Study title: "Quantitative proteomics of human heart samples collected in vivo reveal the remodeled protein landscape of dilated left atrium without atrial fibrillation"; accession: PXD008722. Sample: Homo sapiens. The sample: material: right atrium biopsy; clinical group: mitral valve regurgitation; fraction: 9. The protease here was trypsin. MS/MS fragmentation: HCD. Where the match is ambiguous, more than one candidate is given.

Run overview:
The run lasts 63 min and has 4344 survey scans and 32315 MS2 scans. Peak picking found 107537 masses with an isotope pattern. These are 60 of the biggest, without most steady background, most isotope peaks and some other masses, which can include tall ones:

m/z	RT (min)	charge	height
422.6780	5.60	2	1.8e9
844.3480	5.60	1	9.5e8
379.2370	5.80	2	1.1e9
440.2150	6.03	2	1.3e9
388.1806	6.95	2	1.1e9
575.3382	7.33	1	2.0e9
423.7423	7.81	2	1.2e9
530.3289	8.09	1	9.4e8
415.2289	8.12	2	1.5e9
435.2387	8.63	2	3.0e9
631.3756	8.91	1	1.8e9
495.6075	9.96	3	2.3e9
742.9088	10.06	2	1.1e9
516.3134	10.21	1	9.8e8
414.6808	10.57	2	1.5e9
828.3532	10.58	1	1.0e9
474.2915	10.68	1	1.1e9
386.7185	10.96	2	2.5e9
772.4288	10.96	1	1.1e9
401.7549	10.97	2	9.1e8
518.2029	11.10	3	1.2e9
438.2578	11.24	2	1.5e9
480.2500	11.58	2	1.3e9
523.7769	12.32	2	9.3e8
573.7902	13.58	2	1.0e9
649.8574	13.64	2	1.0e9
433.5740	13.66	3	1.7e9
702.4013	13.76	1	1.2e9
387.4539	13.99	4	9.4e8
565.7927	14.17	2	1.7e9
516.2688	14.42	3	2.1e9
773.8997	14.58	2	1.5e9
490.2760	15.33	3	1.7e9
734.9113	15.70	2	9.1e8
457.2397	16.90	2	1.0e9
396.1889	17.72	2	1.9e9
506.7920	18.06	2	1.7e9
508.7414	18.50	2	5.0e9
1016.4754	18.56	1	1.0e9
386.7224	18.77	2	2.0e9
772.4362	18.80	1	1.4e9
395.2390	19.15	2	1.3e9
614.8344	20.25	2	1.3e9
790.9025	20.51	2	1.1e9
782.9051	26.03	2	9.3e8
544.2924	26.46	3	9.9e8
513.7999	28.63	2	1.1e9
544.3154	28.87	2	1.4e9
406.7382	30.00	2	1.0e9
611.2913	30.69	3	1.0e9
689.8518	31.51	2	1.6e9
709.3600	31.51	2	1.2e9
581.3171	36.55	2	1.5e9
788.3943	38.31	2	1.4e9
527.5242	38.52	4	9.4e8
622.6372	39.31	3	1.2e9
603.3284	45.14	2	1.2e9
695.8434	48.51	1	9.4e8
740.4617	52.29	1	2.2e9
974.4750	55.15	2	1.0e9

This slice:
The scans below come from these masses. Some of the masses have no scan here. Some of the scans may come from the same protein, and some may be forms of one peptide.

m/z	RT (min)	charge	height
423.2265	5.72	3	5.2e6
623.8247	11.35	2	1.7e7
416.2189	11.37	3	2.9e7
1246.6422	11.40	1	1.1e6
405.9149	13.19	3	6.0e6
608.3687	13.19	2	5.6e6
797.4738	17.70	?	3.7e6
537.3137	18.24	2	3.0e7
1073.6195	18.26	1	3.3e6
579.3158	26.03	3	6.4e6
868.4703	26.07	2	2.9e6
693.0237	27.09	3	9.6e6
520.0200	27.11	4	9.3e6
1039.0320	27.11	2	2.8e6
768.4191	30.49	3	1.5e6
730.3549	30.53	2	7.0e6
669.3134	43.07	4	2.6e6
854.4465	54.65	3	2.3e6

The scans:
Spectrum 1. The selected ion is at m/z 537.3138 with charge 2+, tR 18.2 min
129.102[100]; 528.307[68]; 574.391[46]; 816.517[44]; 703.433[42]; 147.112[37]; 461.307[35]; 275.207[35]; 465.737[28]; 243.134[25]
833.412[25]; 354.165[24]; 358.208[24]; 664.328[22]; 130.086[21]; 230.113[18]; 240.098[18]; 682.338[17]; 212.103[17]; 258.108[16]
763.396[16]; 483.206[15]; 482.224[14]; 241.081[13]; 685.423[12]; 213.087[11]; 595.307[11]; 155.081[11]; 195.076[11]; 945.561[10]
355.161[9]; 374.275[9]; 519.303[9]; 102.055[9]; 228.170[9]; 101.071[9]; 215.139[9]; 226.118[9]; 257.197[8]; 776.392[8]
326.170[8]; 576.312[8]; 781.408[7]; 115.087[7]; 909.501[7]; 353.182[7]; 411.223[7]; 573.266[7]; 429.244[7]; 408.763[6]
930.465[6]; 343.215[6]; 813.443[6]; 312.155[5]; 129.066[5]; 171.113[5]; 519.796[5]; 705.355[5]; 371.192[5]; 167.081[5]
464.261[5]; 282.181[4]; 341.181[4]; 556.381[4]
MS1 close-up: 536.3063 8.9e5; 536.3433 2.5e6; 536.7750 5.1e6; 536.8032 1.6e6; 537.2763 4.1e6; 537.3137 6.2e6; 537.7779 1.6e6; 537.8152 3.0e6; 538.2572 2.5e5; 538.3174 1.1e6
Possible sequences:
1. QELELSVKK, 99%
Protein: UTP--glucose-1-phosphate uridylyltransferase (UGP2, Q16851)
What each peak is:
- 101.071: a1
- 102.055: Imm-E
- 129.102: y1-18
- 130.086: y1-17
- 147.112: y1
- 215.139: int EL-28
- 228.170: int VK
- 230.113: a2
- 240.098: b2-18
- 241.081: b2-17
- 243.134: int EL
- 257.197: y2-18
- 258.108: b2
- 275.207: y2
- 343.215: y6-18(2+)
- 353.182: b3-18
- 354.165: b3-17
- 371.192: b3
- 374.275: y3
- 408.763: y7(2+)
- 461.307: y4
- 464.261: b8(2+)
- 482.224: b4-18
- 483.206: b4-17
- 528.307: precursor-18(2+)
- 556.381: y5-18
- 574.391: y5
- 595.307: b5-18
- 682.338: b6-18
- 685.423: y6-18
- 703.433: y6
- 781.408: b7-18
- 816.517: y7
- 909.501: b8-18
- 945.561: y8

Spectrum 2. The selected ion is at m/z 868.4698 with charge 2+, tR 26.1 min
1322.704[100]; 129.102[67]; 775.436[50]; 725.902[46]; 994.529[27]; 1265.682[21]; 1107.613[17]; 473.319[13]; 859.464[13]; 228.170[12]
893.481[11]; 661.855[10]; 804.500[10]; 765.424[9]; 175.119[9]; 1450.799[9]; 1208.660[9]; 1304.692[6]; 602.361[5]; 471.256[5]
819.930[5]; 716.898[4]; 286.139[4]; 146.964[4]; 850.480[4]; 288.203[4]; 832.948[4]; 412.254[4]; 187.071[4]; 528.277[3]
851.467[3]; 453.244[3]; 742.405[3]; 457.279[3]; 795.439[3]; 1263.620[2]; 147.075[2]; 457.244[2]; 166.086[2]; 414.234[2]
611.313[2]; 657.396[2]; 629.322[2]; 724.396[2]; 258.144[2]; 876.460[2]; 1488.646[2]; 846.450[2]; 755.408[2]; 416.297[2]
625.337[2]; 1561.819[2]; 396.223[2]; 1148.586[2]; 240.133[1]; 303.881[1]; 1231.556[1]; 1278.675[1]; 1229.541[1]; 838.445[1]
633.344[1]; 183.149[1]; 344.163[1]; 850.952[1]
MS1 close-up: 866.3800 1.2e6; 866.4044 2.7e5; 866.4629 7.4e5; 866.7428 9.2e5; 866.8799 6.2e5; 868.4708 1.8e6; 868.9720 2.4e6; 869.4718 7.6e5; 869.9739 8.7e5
Possible sequences:
1. ADVKGGTLTQYEGKLR, 99%
Protein: UTP--glucose-1-phosphate uridylyltransferase (UGP2, Q16851)
What each peak is:
- 175.119: y1
- 187.071: b2
- 228.170: int VK
- 258.144: a3
- 286.139: b3
- 288.203: y2
- 396.223: b4-18
- 414.234: b4
- 416.297: y3
- 453.244: b5-18
- 471.256: b5
- 473.319: y4
- 528.277: b6
- 602.361: y5
- 611.313: b7-18
- 629.322: b7
- 633.344: y11(2+)
- 661.855: y12(2+)
- 716.898: y13-18(2+)
- 724.396: b8-18
- 725.902: y13(2+)
- 742.405: b8
- 765.424: y6
- 775.436: y14(2+)
- 832.948: y15(2+)
- 859.464: precursor-18(2+)
- 876.460: y7-17
- 893.481: y7
- 994.529: y8
- 1107.613: y9
- 1208.660: y10
- 1263.620: b12
- 1265.682: y11
- 1304.692: y12-18
- 1322.704: y12
- 1450.799: y13
- 1561.819: b15

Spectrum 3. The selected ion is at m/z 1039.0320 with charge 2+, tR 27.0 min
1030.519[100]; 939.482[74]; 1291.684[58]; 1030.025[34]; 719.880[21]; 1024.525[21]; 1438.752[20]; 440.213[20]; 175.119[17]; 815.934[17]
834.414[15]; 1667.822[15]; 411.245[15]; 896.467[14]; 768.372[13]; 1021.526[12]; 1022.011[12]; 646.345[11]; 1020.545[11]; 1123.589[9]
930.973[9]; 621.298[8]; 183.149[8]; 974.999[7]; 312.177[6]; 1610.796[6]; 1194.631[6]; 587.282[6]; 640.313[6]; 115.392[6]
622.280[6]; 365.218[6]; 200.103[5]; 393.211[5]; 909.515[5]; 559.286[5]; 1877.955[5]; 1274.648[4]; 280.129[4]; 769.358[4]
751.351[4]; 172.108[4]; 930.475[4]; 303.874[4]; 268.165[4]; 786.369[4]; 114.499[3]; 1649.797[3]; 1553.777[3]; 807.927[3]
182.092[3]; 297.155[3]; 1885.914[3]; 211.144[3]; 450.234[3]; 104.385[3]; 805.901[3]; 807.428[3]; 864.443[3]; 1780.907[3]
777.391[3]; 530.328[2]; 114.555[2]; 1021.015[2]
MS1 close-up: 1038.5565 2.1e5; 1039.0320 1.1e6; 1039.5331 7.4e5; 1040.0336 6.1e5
Possible sequences:
1. QAPIGGDFPAVQKQNDVHR, 99%
Protein: Dystrophin (DMD, P11532)
What each peak is:
- 172.108: a2
- 175.119: y1
- 182.092: b2-18
- 183.149: int PI-28
- 200.103: b2
- 211.144: int PI
- 268.165: int PIG
- 280.129: b3-17
- 297.155: b3
- 312.177: y2
- 393.211: b4-17
- 411.245: y3
- 440.213: int PIGGD
- 450.234: b5-17
- 587.282: int PIGGDF
- 621.298: b7-18
- 622.280: b7-17
- 640.313: y5
- 646.345: y11(2+)
- 719.880: y12(2+)
- 751.351: y6-17
- 768.372: y6
- 777.391: y13(2+)
- 786.369: b8
- 805.901: y14(2+)
- 834.414: y15(2+)
- 896.467: y7
- 930.475: y17-18(2+)
- 930.973: y17-17(2+)
- 939.482: y17(2+)
- 974.999: y18(2+)
- 1024.525: y8
- 1030.025: precursor-18(2+)
- 1030.519: precursor-17(2+)
- 1123.589: y9
- 1194.631: y10
- 1274.648: y11-17
- 1291.684: y11
- 1438.752: y12
- 1553.777: y13
- 1610.796: y14
- 1649.797: b16-17
- 1667.822: y15
- 1780.907: y16
- 1877.955: y17
- 1885.914: b18-17

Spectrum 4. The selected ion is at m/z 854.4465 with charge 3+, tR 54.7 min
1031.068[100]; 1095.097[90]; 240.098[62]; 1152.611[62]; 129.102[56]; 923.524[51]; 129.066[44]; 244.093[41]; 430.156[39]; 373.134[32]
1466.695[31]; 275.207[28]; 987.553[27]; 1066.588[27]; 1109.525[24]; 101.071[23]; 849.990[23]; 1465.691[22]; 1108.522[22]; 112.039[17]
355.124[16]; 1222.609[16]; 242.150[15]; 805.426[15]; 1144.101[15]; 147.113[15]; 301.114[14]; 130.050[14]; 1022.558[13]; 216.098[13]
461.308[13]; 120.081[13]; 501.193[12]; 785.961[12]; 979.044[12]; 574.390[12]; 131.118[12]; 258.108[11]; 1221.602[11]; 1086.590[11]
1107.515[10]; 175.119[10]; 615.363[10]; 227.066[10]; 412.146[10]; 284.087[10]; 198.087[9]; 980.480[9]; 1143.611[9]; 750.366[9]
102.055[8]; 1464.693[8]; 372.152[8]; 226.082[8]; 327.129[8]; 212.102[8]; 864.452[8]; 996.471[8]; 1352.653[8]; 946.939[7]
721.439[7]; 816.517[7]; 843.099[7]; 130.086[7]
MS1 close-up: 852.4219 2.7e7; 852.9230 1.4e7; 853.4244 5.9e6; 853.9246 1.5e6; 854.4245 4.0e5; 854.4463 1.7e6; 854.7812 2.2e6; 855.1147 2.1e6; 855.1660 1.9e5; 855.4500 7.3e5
Compared with scan 1, the neutral mass is about 1487.70 Da heavier. Recurring here: that scan's y1, y2, y4, y5 and y7. Moved by the same mass, divided by the ion's charge: that scan's y7(2+) to 1152.611 (y20(2+) here).
Possible sequences:
1. [Acetyl]-SQDGASQFQEVIRQELELSVKK, 99%
Protein: UTP--glucose-1-phosphate uridylyltransferase (UGP2, Q16851)
What each peak is:
- 101.071: Imm-Q
- 102.055: a1
- 120.081: Imm-F
- 129.066: int GA
- 129.102: y1-18
- 130.050: b1
- 130.086: y1-17
- 147.113: y1
- 198.087: int SQ-18
- 216.098: int SQ
- 240.098: b2-18
- 244.093: int QD
- 258.108: b2
- 275.207: y2
- 301.114: int QDG
- 355.124: b3-18
- 372.152: int QDGA
- 373.134: b3
- 412.146: b4-18
- 430.156: b4
- 461.308: y4
- 501.193: b5
- 574.390: y5
- 615.363: y10(2+)
- 721.439: y12(2+)
- 785.961: y13(2+)
- 816.517: y7
- 849.990: y14(2+)
- 923.524: y15(2+)
- 979.044: y16-17(2+)
- 987.553: y16(2+)
- 1022.558: y17-17(2+)
- 1031.068: y17(2+)
- 1066.588: y18(2+)
- 1086.590: y19-17(2+)
- 1095.097: y19(2+)
- 1143.611: y20-18(2+)
- 1144.101: y20-17(2+)
- 1152.611: y20(2+)

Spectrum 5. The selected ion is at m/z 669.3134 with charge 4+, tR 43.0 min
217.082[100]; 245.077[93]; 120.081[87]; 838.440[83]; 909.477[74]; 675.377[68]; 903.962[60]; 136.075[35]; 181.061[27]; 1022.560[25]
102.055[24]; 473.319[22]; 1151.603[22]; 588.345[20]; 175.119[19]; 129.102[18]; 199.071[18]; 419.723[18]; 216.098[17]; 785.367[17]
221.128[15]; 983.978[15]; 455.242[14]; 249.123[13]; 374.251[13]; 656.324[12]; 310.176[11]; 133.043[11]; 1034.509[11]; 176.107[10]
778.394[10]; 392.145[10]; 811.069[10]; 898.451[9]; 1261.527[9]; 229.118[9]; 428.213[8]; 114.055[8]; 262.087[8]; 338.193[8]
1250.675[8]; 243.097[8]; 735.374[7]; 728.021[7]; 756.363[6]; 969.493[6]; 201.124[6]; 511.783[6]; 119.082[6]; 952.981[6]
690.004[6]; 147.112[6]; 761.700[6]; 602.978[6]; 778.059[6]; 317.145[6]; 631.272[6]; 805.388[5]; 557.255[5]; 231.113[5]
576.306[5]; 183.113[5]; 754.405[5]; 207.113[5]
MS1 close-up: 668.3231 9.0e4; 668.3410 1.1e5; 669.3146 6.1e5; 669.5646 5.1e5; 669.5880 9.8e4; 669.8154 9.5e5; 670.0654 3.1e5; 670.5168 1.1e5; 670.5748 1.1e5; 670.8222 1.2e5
Possible sequences:
1. DEFTNTC[Carbamidomethyl]PSDKEVEIAYSDVAKR, 99%
Protein: Chloride intracellular channel protein 4 (CLIC4, Q9Y696)
What each peak is:
- 102.055: Imm-E
- 120.081: Imm-F
- 133.043: Imm-C(cam)
- 136.075: Imm-Y
- 175.119: y1
- 201.124: int EV-28
- 216.098: int TN
- 217.082: a2
- 221.128: int FT-28
- 229.118: int EV
- 231.113: int FT-18
- 245.077: b2
- 249.123: int FT
- 262.087: int TC[Carbamidomethyl]
- 317.145: int TNT
- 338.193: y6(2+)
- 374.251: y3
- 392.145: b3
- 419.723: y7(2+)
- 428.213: int PSDK
- 455.242: y8(2+)
- 473.319: y4
- 511.783: y9(2+)
- 557.255: int PSDKE
- 576.306: y10(2+)
- 588.345: y5
- 602.978: y16(3+)
- 656.324: y17(3+)
- 675.377: y6
- 690.004: y18(3+)
- 728.021: y19(3+)
- 754.405: y13(2+)
- 761.700: y20(3+)
- 838.440: y7
- 903.962: y16(2+)
- 909.477: y8
- 983.978: y17(2+)
- 1022.560: y9
- 1034.509: y18(2+)
- 1151.603: y10
- 1250.675: y11

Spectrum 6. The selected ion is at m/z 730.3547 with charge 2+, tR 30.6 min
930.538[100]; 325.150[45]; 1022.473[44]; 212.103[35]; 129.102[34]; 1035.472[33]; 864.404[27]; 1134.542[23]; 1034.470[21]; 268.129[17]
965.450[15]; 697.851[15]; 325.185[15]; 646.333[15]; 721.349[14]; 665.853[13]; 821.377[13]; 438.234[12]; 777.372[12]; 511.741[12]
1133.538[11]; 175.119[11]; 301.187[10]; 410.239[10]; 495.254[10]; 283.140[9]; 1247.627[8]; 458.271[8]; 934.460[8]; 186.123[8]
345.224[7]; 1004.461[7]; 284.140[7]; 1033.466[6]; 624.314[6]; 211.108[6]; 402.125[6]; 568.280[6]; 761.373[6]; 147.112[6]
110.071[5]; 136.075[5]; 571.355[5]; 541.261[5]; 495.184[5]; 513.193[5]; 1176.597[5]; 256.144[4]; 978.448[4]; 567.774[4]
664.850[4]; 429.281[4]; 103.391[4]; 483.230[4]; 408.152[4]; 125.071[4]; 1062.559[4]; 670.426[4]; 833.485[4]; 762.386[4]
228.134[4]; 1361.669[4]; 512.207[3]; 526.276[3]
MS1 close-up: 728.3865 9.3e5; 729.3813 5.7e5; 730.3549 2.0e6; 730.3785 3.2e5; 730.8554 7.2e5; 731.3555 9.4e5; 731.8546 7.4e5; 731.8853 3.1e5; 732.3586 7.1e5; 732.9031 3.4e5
Possible sequences:
1. LN[Ammonia-loss]GGLGTSMGC[Carbamidomethyl]KGPK, 70%
Protein: UTP--glucose-1-phosphate uridylyltransferase (UGP2, Q16851), if the peptide is right
What each peak is:
- 129.102: y1-18
- 147.112: y1
- 211.108: b2
- 228.134: int GGL
- 268.129: b3
- 301.187: y3
- 325.150: b4
- 410.239: a5
- 429.281: y4
- 438.234: b5
- 483.230: y9(2+)
- 495.254: b6
- 511.741: y10(2+)
- 568.280: y11(2+)
- 646.333: y6
- 721.349: precursor-18(2+)
- 777.372: y7
- 864.404: y8
- 965.450: y9
- 1004.461: y10-18
- 1022.473: y10

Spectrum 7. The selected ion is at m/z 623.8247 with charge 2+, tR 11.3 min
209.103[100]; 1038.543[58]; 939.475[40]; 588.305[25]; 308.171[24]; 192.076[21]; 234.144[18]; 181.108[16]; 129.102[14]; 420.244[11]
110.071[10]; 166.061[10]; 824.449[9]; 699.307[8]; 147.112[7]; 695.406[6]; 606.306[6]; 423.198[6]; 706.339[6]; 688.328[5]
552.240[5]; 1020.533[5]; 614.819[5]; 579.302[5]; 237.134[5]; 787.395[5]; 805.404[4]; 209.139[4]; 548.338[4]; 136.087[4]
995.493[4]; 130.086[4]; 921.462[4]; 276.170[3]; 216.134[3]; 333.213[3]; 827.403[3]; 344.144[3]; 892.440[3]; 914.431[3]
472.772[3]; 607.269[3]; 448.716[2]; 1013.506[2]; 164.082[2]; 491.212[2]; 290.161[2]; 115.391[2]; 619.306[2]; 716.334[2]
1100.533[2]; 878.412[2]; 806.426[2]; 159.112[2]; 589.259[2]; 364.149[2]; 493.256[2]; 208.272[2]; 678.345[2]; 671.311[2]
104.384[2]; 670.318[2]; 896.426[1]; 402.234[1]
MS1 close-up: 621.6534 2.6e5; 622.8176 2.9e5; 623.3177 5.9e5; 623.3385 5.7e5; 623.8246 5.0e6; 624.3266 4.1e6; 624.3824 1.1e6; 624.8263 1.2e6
Possible sequences:
1. AHVDEFKSVSK, 99%
Protein: UTP--glucose-1-phosphate uridylyltransferase (UGP2, Q16851)
What each peak is:
- 110.071: Imm-H
- 129.102: y1-18
- 130.086: y1-17
- 147.112: y1
- 181.108: a2
- 209.103: b2
- 209.139: int HV-28
- 216.134: y2-18
- 234.144: y2
- 237.134: int HV
- 276.170: int FK
- 290.161: b3-18
- 308.171: b3
- 333.213: y3
- 344.144: int VDE
- 402.234: y4-18
- 420.244: y4
- 423.198: b4
- 448.716: b8-18(2+)
- 491.212: int VDEF
- 548.338: y5
- 552.240: b5
- 579.302: y10-18(2+)
- 588.305: y10(2+)
- 614.819: precursor-18(2+)
- 671.311: a6
- 695.406: y6
- 699.307: b6
- 824.449: y7
- 827.403: b7
- 896.426: b8-18
- 914.431: b8
- 921.462: y8-18
- 939.475: y8
- 995.493: b9-18
- 1013.506: b9
- 1020.533: y9-18
- 1038.543: y9
- 1100.533: b10

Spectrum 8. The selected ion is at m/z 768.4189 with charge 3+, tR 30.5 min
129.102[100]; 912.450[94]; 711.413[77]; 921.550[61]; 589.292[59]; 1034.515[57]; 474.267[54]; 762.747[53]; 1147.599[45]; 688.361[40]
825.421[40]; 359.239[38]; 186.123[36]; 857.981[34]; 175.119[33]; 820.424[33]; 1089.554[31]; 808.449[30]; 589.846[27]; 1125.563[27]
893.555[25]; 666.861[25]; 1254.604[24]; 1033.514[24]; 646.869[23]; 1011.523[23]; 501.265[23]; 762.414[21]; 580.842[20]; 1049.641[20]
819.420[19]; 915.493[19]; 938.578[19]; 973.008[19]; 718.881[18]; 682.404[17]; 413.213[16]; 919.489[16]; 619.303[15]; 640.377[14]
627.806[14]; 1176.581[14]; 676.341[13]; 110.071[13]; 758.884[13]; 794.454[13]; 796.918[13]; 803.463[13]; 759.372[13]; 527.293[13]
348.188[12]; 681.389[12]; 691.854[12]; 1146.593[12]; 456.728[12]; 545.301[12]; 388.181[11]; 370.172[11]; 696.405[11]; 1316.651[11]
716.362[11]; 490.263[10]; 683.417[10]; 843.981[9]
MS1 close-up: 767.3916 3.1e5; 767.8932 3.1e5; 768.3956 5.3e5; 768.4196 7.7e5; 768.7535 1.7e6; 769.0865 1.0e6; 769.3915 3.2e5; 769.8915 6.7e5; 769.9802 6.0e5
Possible sequences:
1. ALRGEIAPLKENVSHVN[Deamidated]DLAR, 99%
Protein: Dystrophin (DMD, P11532)
What each peak is:
- 110.071: Imm-H
- 175.119: y1
- 359.239: y3
- 413.213: y7(2+)
- 456.728: y8(2+)
- 474.267: y4
- 527.293: b5
- 580.842: b11-18(2+)
- 589.292: y5
- 589.846: b11(2+)
- 627.806: y11(2+)
- 640.377: b6
- 646.869: b12(2+)
- 681.389: int PLKENV
- 683.417: a7
- 688.361: y6
- 691.854: y12(2+)
- 696.405: b13(2+)
- 711.413: b7
- 762.414: precursor-18(3+)
- 762.747: precursor-17(3+)
- 796.918: y14(2+)
- 808.449: b15(2+)
- 825.421: y7
- 857.981: b16(2+)
- 893.555: a9
- 912.450: y8
- 915.493: b17(2+)
- 921.550: b9
- 973.008: b18(2+)
- 1011.523: y9
- 1049.641: b10
- 1125.563: y10
- 1254.604: y11

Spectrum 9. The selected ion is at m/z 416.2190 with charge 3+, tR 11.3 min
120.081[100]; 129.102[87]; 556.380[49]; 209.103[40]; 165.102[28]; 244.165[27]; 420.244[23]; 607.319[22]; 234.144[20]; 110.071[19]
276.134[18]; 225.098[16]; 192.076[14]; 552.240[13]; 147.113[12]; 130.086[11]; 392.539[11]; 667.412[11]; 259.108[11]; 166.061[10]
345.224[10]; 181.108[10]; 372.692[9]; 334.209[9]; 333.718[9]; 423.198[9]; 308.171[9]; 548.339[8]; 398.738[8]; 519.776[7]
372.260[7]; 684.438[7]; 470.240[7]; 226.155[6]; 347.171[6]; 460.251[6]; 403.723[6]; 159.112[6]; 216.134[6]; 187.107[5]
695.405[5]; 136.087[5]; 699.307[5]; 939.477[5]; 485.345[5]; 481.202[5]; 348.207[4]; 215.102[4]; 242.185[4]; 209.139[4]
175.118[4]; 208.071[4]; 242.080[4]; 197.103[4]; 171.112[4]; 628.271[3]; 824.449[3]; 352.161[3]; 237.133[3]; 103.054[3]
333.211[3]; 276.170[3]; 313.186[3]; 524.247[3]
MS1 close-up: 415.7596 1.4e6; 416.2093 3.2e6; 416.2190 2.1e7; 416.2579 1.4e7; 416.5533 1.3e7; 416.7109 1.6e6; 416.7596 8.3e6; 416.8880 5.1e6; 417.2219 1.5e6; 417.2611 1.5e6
The same neutral mass as scan 7, in a different charge state and at about the same time. Shared peaks include that scan's y1, y2, y3, y4, y5, y6, y7 and y8.
Possible sequences:
1. AHVDEFKSVSK, 99%
Protein: UTP--glucose-1-phosphate uridylyltransferase (UGP2, Q16851)
What each peak is:
- 110.071: Imm-H
- 120.081: Imm-F
- 129.102: y1-18
- 130.086: y1-17
- 147.113: y1
- 159.112: int SV-28
- 181.108: a2
- 187.107: int SV
- 209.103: b2
- 209.139: int HV-28
- 215.102: int VD
- 216.134: y2-18
- 234.144: y2
- 237.133: int HV
- 276.170: int FK
- 308.171: b3
- 333.211: y3
- 348.207: y6(2+)
- 352.161: int HVD
- 392.539: y10(3+)
- 403.723: y7-18(2+)
- 420.244: y4
- 423.198: b4
- 470.240: y8(2+)
- 481.202: int HVDE
- 519.776: y9(2+)
- 524.247: a5
- 548.339: y5
- 552.240: b5
- 695.405: y6
- 699.307: b6
- 824.449: y7
- 939.477: y8

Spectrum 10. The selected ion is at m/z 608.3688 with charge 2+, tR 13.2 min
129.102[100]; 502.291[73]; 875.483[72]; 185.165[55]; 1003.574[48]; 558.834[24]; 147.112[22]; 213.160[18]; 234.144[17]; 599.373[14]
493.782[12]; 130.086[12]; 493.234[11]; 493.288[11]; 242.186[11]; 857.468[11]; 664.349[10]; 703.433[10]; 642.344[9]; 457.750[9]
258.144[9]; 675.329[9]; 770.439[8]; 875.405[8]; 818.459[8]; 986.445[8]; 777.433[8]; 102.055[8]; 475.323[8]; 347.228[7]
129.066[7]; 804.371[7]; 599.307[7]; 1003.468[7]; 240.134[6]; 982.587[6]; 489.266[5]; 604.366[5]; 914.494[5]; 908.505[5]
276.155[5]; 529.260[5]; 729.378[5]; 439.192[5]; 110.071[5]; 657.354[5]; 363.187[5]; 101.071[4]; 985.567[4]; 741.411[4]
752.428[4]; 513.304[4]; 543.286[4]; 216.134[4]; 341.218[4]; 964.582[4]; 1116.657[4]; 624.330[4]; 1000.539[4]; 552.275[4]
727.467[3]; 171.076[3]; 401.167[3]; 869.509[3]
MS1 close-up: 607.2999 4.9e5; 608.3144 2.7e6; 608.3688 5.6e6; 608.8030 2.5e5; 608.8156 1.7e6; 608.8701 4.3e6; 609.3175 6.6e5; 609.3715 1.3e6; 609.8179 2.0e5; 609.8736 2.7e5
Possible sequences:
1. VLKGDVEKLSK, 99%
Protein: Actin-related protein 2 (ACTR2, P61160)
What each peak is:
- 102.055: Imm-E
- 129.102: y1-18
- 130.086: y1-17
- 147.112: y1
- 185.165: a2
- 213.160: b2
- 216.134: y2-18
- 234.144: y2
- 240.134: int EK-18
- 242.186: int LK
- 258.144: int EK
- 347.228: y3
- 401.167: int GDVE
- 475.323: y4
- 493.288: y9-18(2+)
- 493.782: y9-17(2+)
- 502.291: y9(2+)
- 513.304: b5
- 558.834: y10(2+)
- 604.366: y5
- 703.433: y6
- 741.411: b7
- 818.459: y7
- 857.468: y8-18
- 869.509: b8
- 875.483: y8
- 964.582: b9-18
- 982.587: b9
- 985.567: y9-18
- 1003.574: y9
- 1116.657: y10

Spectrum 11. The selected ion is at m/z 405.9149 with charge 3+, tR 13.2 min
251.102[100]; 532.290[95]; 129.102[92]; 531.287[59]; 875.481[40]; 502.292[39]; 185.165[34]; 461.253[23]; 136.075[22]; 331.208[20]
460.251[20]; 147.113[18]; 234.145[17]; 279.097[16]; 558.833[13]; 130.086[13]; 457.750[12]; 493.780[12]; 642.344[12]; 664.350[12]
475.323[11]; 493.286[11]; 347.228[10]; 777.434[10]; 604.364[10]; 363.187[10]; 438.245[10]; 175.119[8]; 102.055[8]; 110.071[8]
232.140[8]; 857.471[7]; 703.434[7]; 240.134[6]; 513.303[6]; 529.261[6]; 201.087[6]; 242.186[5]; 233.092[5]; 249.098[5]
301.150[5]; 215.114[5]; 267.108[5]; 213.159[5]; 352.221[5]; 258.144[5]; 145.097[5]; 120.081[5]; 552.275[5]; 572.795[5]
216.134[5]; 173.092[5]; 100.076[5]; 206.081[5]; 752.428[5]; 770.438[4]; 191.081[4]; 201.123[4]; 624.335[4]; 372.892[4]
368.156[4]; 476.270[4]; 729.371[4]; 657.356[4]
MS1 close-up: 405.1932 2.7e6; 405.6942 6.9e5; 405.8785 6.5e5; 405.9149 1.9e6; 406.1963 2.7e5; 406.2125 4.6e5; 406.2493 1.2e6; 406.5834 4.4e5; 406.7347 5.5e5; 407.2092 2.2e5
Same neutral mass as scan 10, in a different charge state and at about the same time. The peaks in common include scan 10's y2, y3, y4, y5, y6, y8, y9(2+) and y10(2+).
Possible sequences:
1. VLKGDVEKLSK, 99%
Protein: Actin-related protein 2 (ACTR2, P61160)
What each peak is:
- 102.055: Imm-E
- 129.102: y1-18
- 130.086: y1-17
- 147.113: y1
- 185.165: a2
- 213.159: b2
- 216.134: y2-18
- 234.145: y2
- 301.150: int KGD
- 347.228: y3
- 352.221: y6(2+)
- 372.892: y10(3+)
- 438.245: y8(2+)
- 475.323: y4
- 493.286: y9-18(2+)
- 493.780: y9-17(2+)
- 502.292: y9(2+)
- 513.303: b5
- 558.833: y10(2+)
- 604.364: y5
- 703.434: y6
- 857.471: y8-18
- 875.481: y8

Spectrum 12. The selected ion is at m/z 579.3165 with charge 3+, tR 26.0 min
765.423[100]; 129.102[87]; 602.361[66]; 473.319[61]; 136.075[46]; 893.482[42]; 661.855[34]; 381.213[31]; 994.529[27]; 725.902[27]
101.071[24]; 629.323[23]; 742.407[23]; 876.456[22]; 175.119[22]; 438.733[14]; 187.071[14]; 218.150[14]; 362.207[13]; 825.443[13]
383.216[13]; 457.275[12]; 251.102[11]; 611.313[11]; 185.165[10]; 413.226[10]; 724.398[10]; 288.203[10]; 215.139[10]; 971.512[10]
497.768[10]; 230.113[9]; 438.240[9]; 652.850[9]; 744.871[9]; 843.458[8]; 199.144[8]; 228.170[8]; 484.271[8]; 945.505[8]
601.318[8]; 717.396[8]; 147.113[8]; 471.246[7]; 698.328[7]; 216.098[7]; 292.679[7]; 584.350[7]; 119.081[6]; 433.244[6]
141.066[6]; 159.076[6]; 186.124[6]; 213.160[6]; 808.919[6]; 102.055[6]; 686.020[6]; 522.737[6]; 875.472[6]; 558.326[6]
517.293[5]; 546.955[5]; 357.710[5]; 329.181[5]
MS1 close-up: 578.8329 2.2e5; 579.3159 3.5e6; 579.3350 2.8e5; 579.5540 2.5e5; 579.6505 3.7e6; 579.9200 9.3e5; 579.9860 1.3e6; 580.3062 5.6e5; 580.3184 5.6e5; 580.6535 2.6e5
The same neutral mass as scan 2, at another charge and at about the same time. Recurring here: that scan's y2, y4, y5, y6, y7, y8, y12(2+) and y13(2+).
Possible sequences:
1. ADVKGGTLTQYEGKLR, 99%
Protein: UTP--glucose-1-phosphate uridylyltransferase (UGP2, Q16851)
What each peak is:
- 101.071: Imm-Q
- 102.055: Imm-E
- 136.075: Imm-Y
- 159.076: a2
- 175.119: y1
- 186.124: int KG
- 187.071: b2
- 215.139: int TL
- 216.098: int GGT
- 228.170: int VK
- 230.113: int TQ
- 288.203: y2
- 292.679: y5-18(2+)
- 329.181: int GGTL
- 383.216: y6(2+)
- 413.226: b9-18(2+)
- 438.240: y7-18(2+)
- 438.733: y7-17(2+)
- 473.319: y4
- 484.271: y13(3+)
- 497.768: y8(2+)
- 517.293: y14(3+)
- 584.350: y5-18
- 602.361: y5
- 611.313: b7-18
- 629.323: b7
- 652.850: y12-18(2+)
- 661.855: y12(2+)
- 717.396: y13-17(2+)
- 724.398: b8-18
- 725.902: y13(2+)
- 742.407: b8
- 765.423: y6
- 825.443: b9-18
- 843.458: b9
- 875.472: y7-18
- 876.456: y7-17
- 893.482: y7
- 971.512: b10
- 994.529: y8

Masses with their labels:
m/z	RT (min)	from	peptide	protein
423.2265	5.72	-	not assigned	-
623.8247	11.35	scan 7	AHVDEFKSVSK	UGP2
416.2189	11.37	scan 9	AHVDEFKSVSK	UGP2
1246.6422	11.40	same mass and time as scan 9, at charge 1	AHVDEFKSVSK	UGP2
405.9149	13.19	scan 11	VLKGDVEKLSK	ACTR2
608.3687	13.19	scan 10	VLKGDVEKLSK	ACTR2
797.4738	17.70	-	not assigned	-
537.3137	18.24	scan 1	QELELSVKK	UGP2
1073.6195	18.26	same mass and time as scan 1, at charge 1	QELELSVKK	UGP2
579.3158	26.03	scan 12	ADVKGGTLTQYEGKLR	UGP2
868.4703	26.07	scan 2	ADVKGGTLTQYEGKLR	UGP2
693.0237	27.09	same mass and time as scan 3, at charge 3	QAPIGGDFPAVQKQNDVHR	DMD
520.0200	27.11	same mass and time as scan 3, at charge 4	QAPIGGDFPAVQKQNDVHR	DMD
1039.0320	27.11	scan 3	QAPIGGDFPAVQKQNDVHR	DMD
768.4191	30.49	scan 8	ALRGEIAPLKENVSHVN[Deamidated]DLAR	DMD
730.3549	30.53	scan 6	LN[Ammonia-loss]GGLGTSMGC[Carbamidomethyl]KGPK (uncertain)	UGP2, if the peptide is right
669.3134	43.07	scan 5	DEFTNTC[Carbamidomethyl]PSDKEVEIAYSDVAKR	CLIC4
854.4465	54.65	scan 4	[Acetyl]-SQDGASQFQEVIRQELELSVKK	UGP2

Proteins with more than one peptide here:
- Scans 1, 2, 4, 7, 9 and 12: 4 peptides of UTP--glucose-1-phosphate uridylyltransferase (UGP2, Q16851). These scans cover residues 13-34, 288-303 and 313-323 of its 508 residues. Scan 6 may belong here too.
- Scans 3 and 8: 2 peptides of Dystrophin (DMD, P11532). These scans cover residues 2831-2849 and 2980-3000 of its 3685 residues.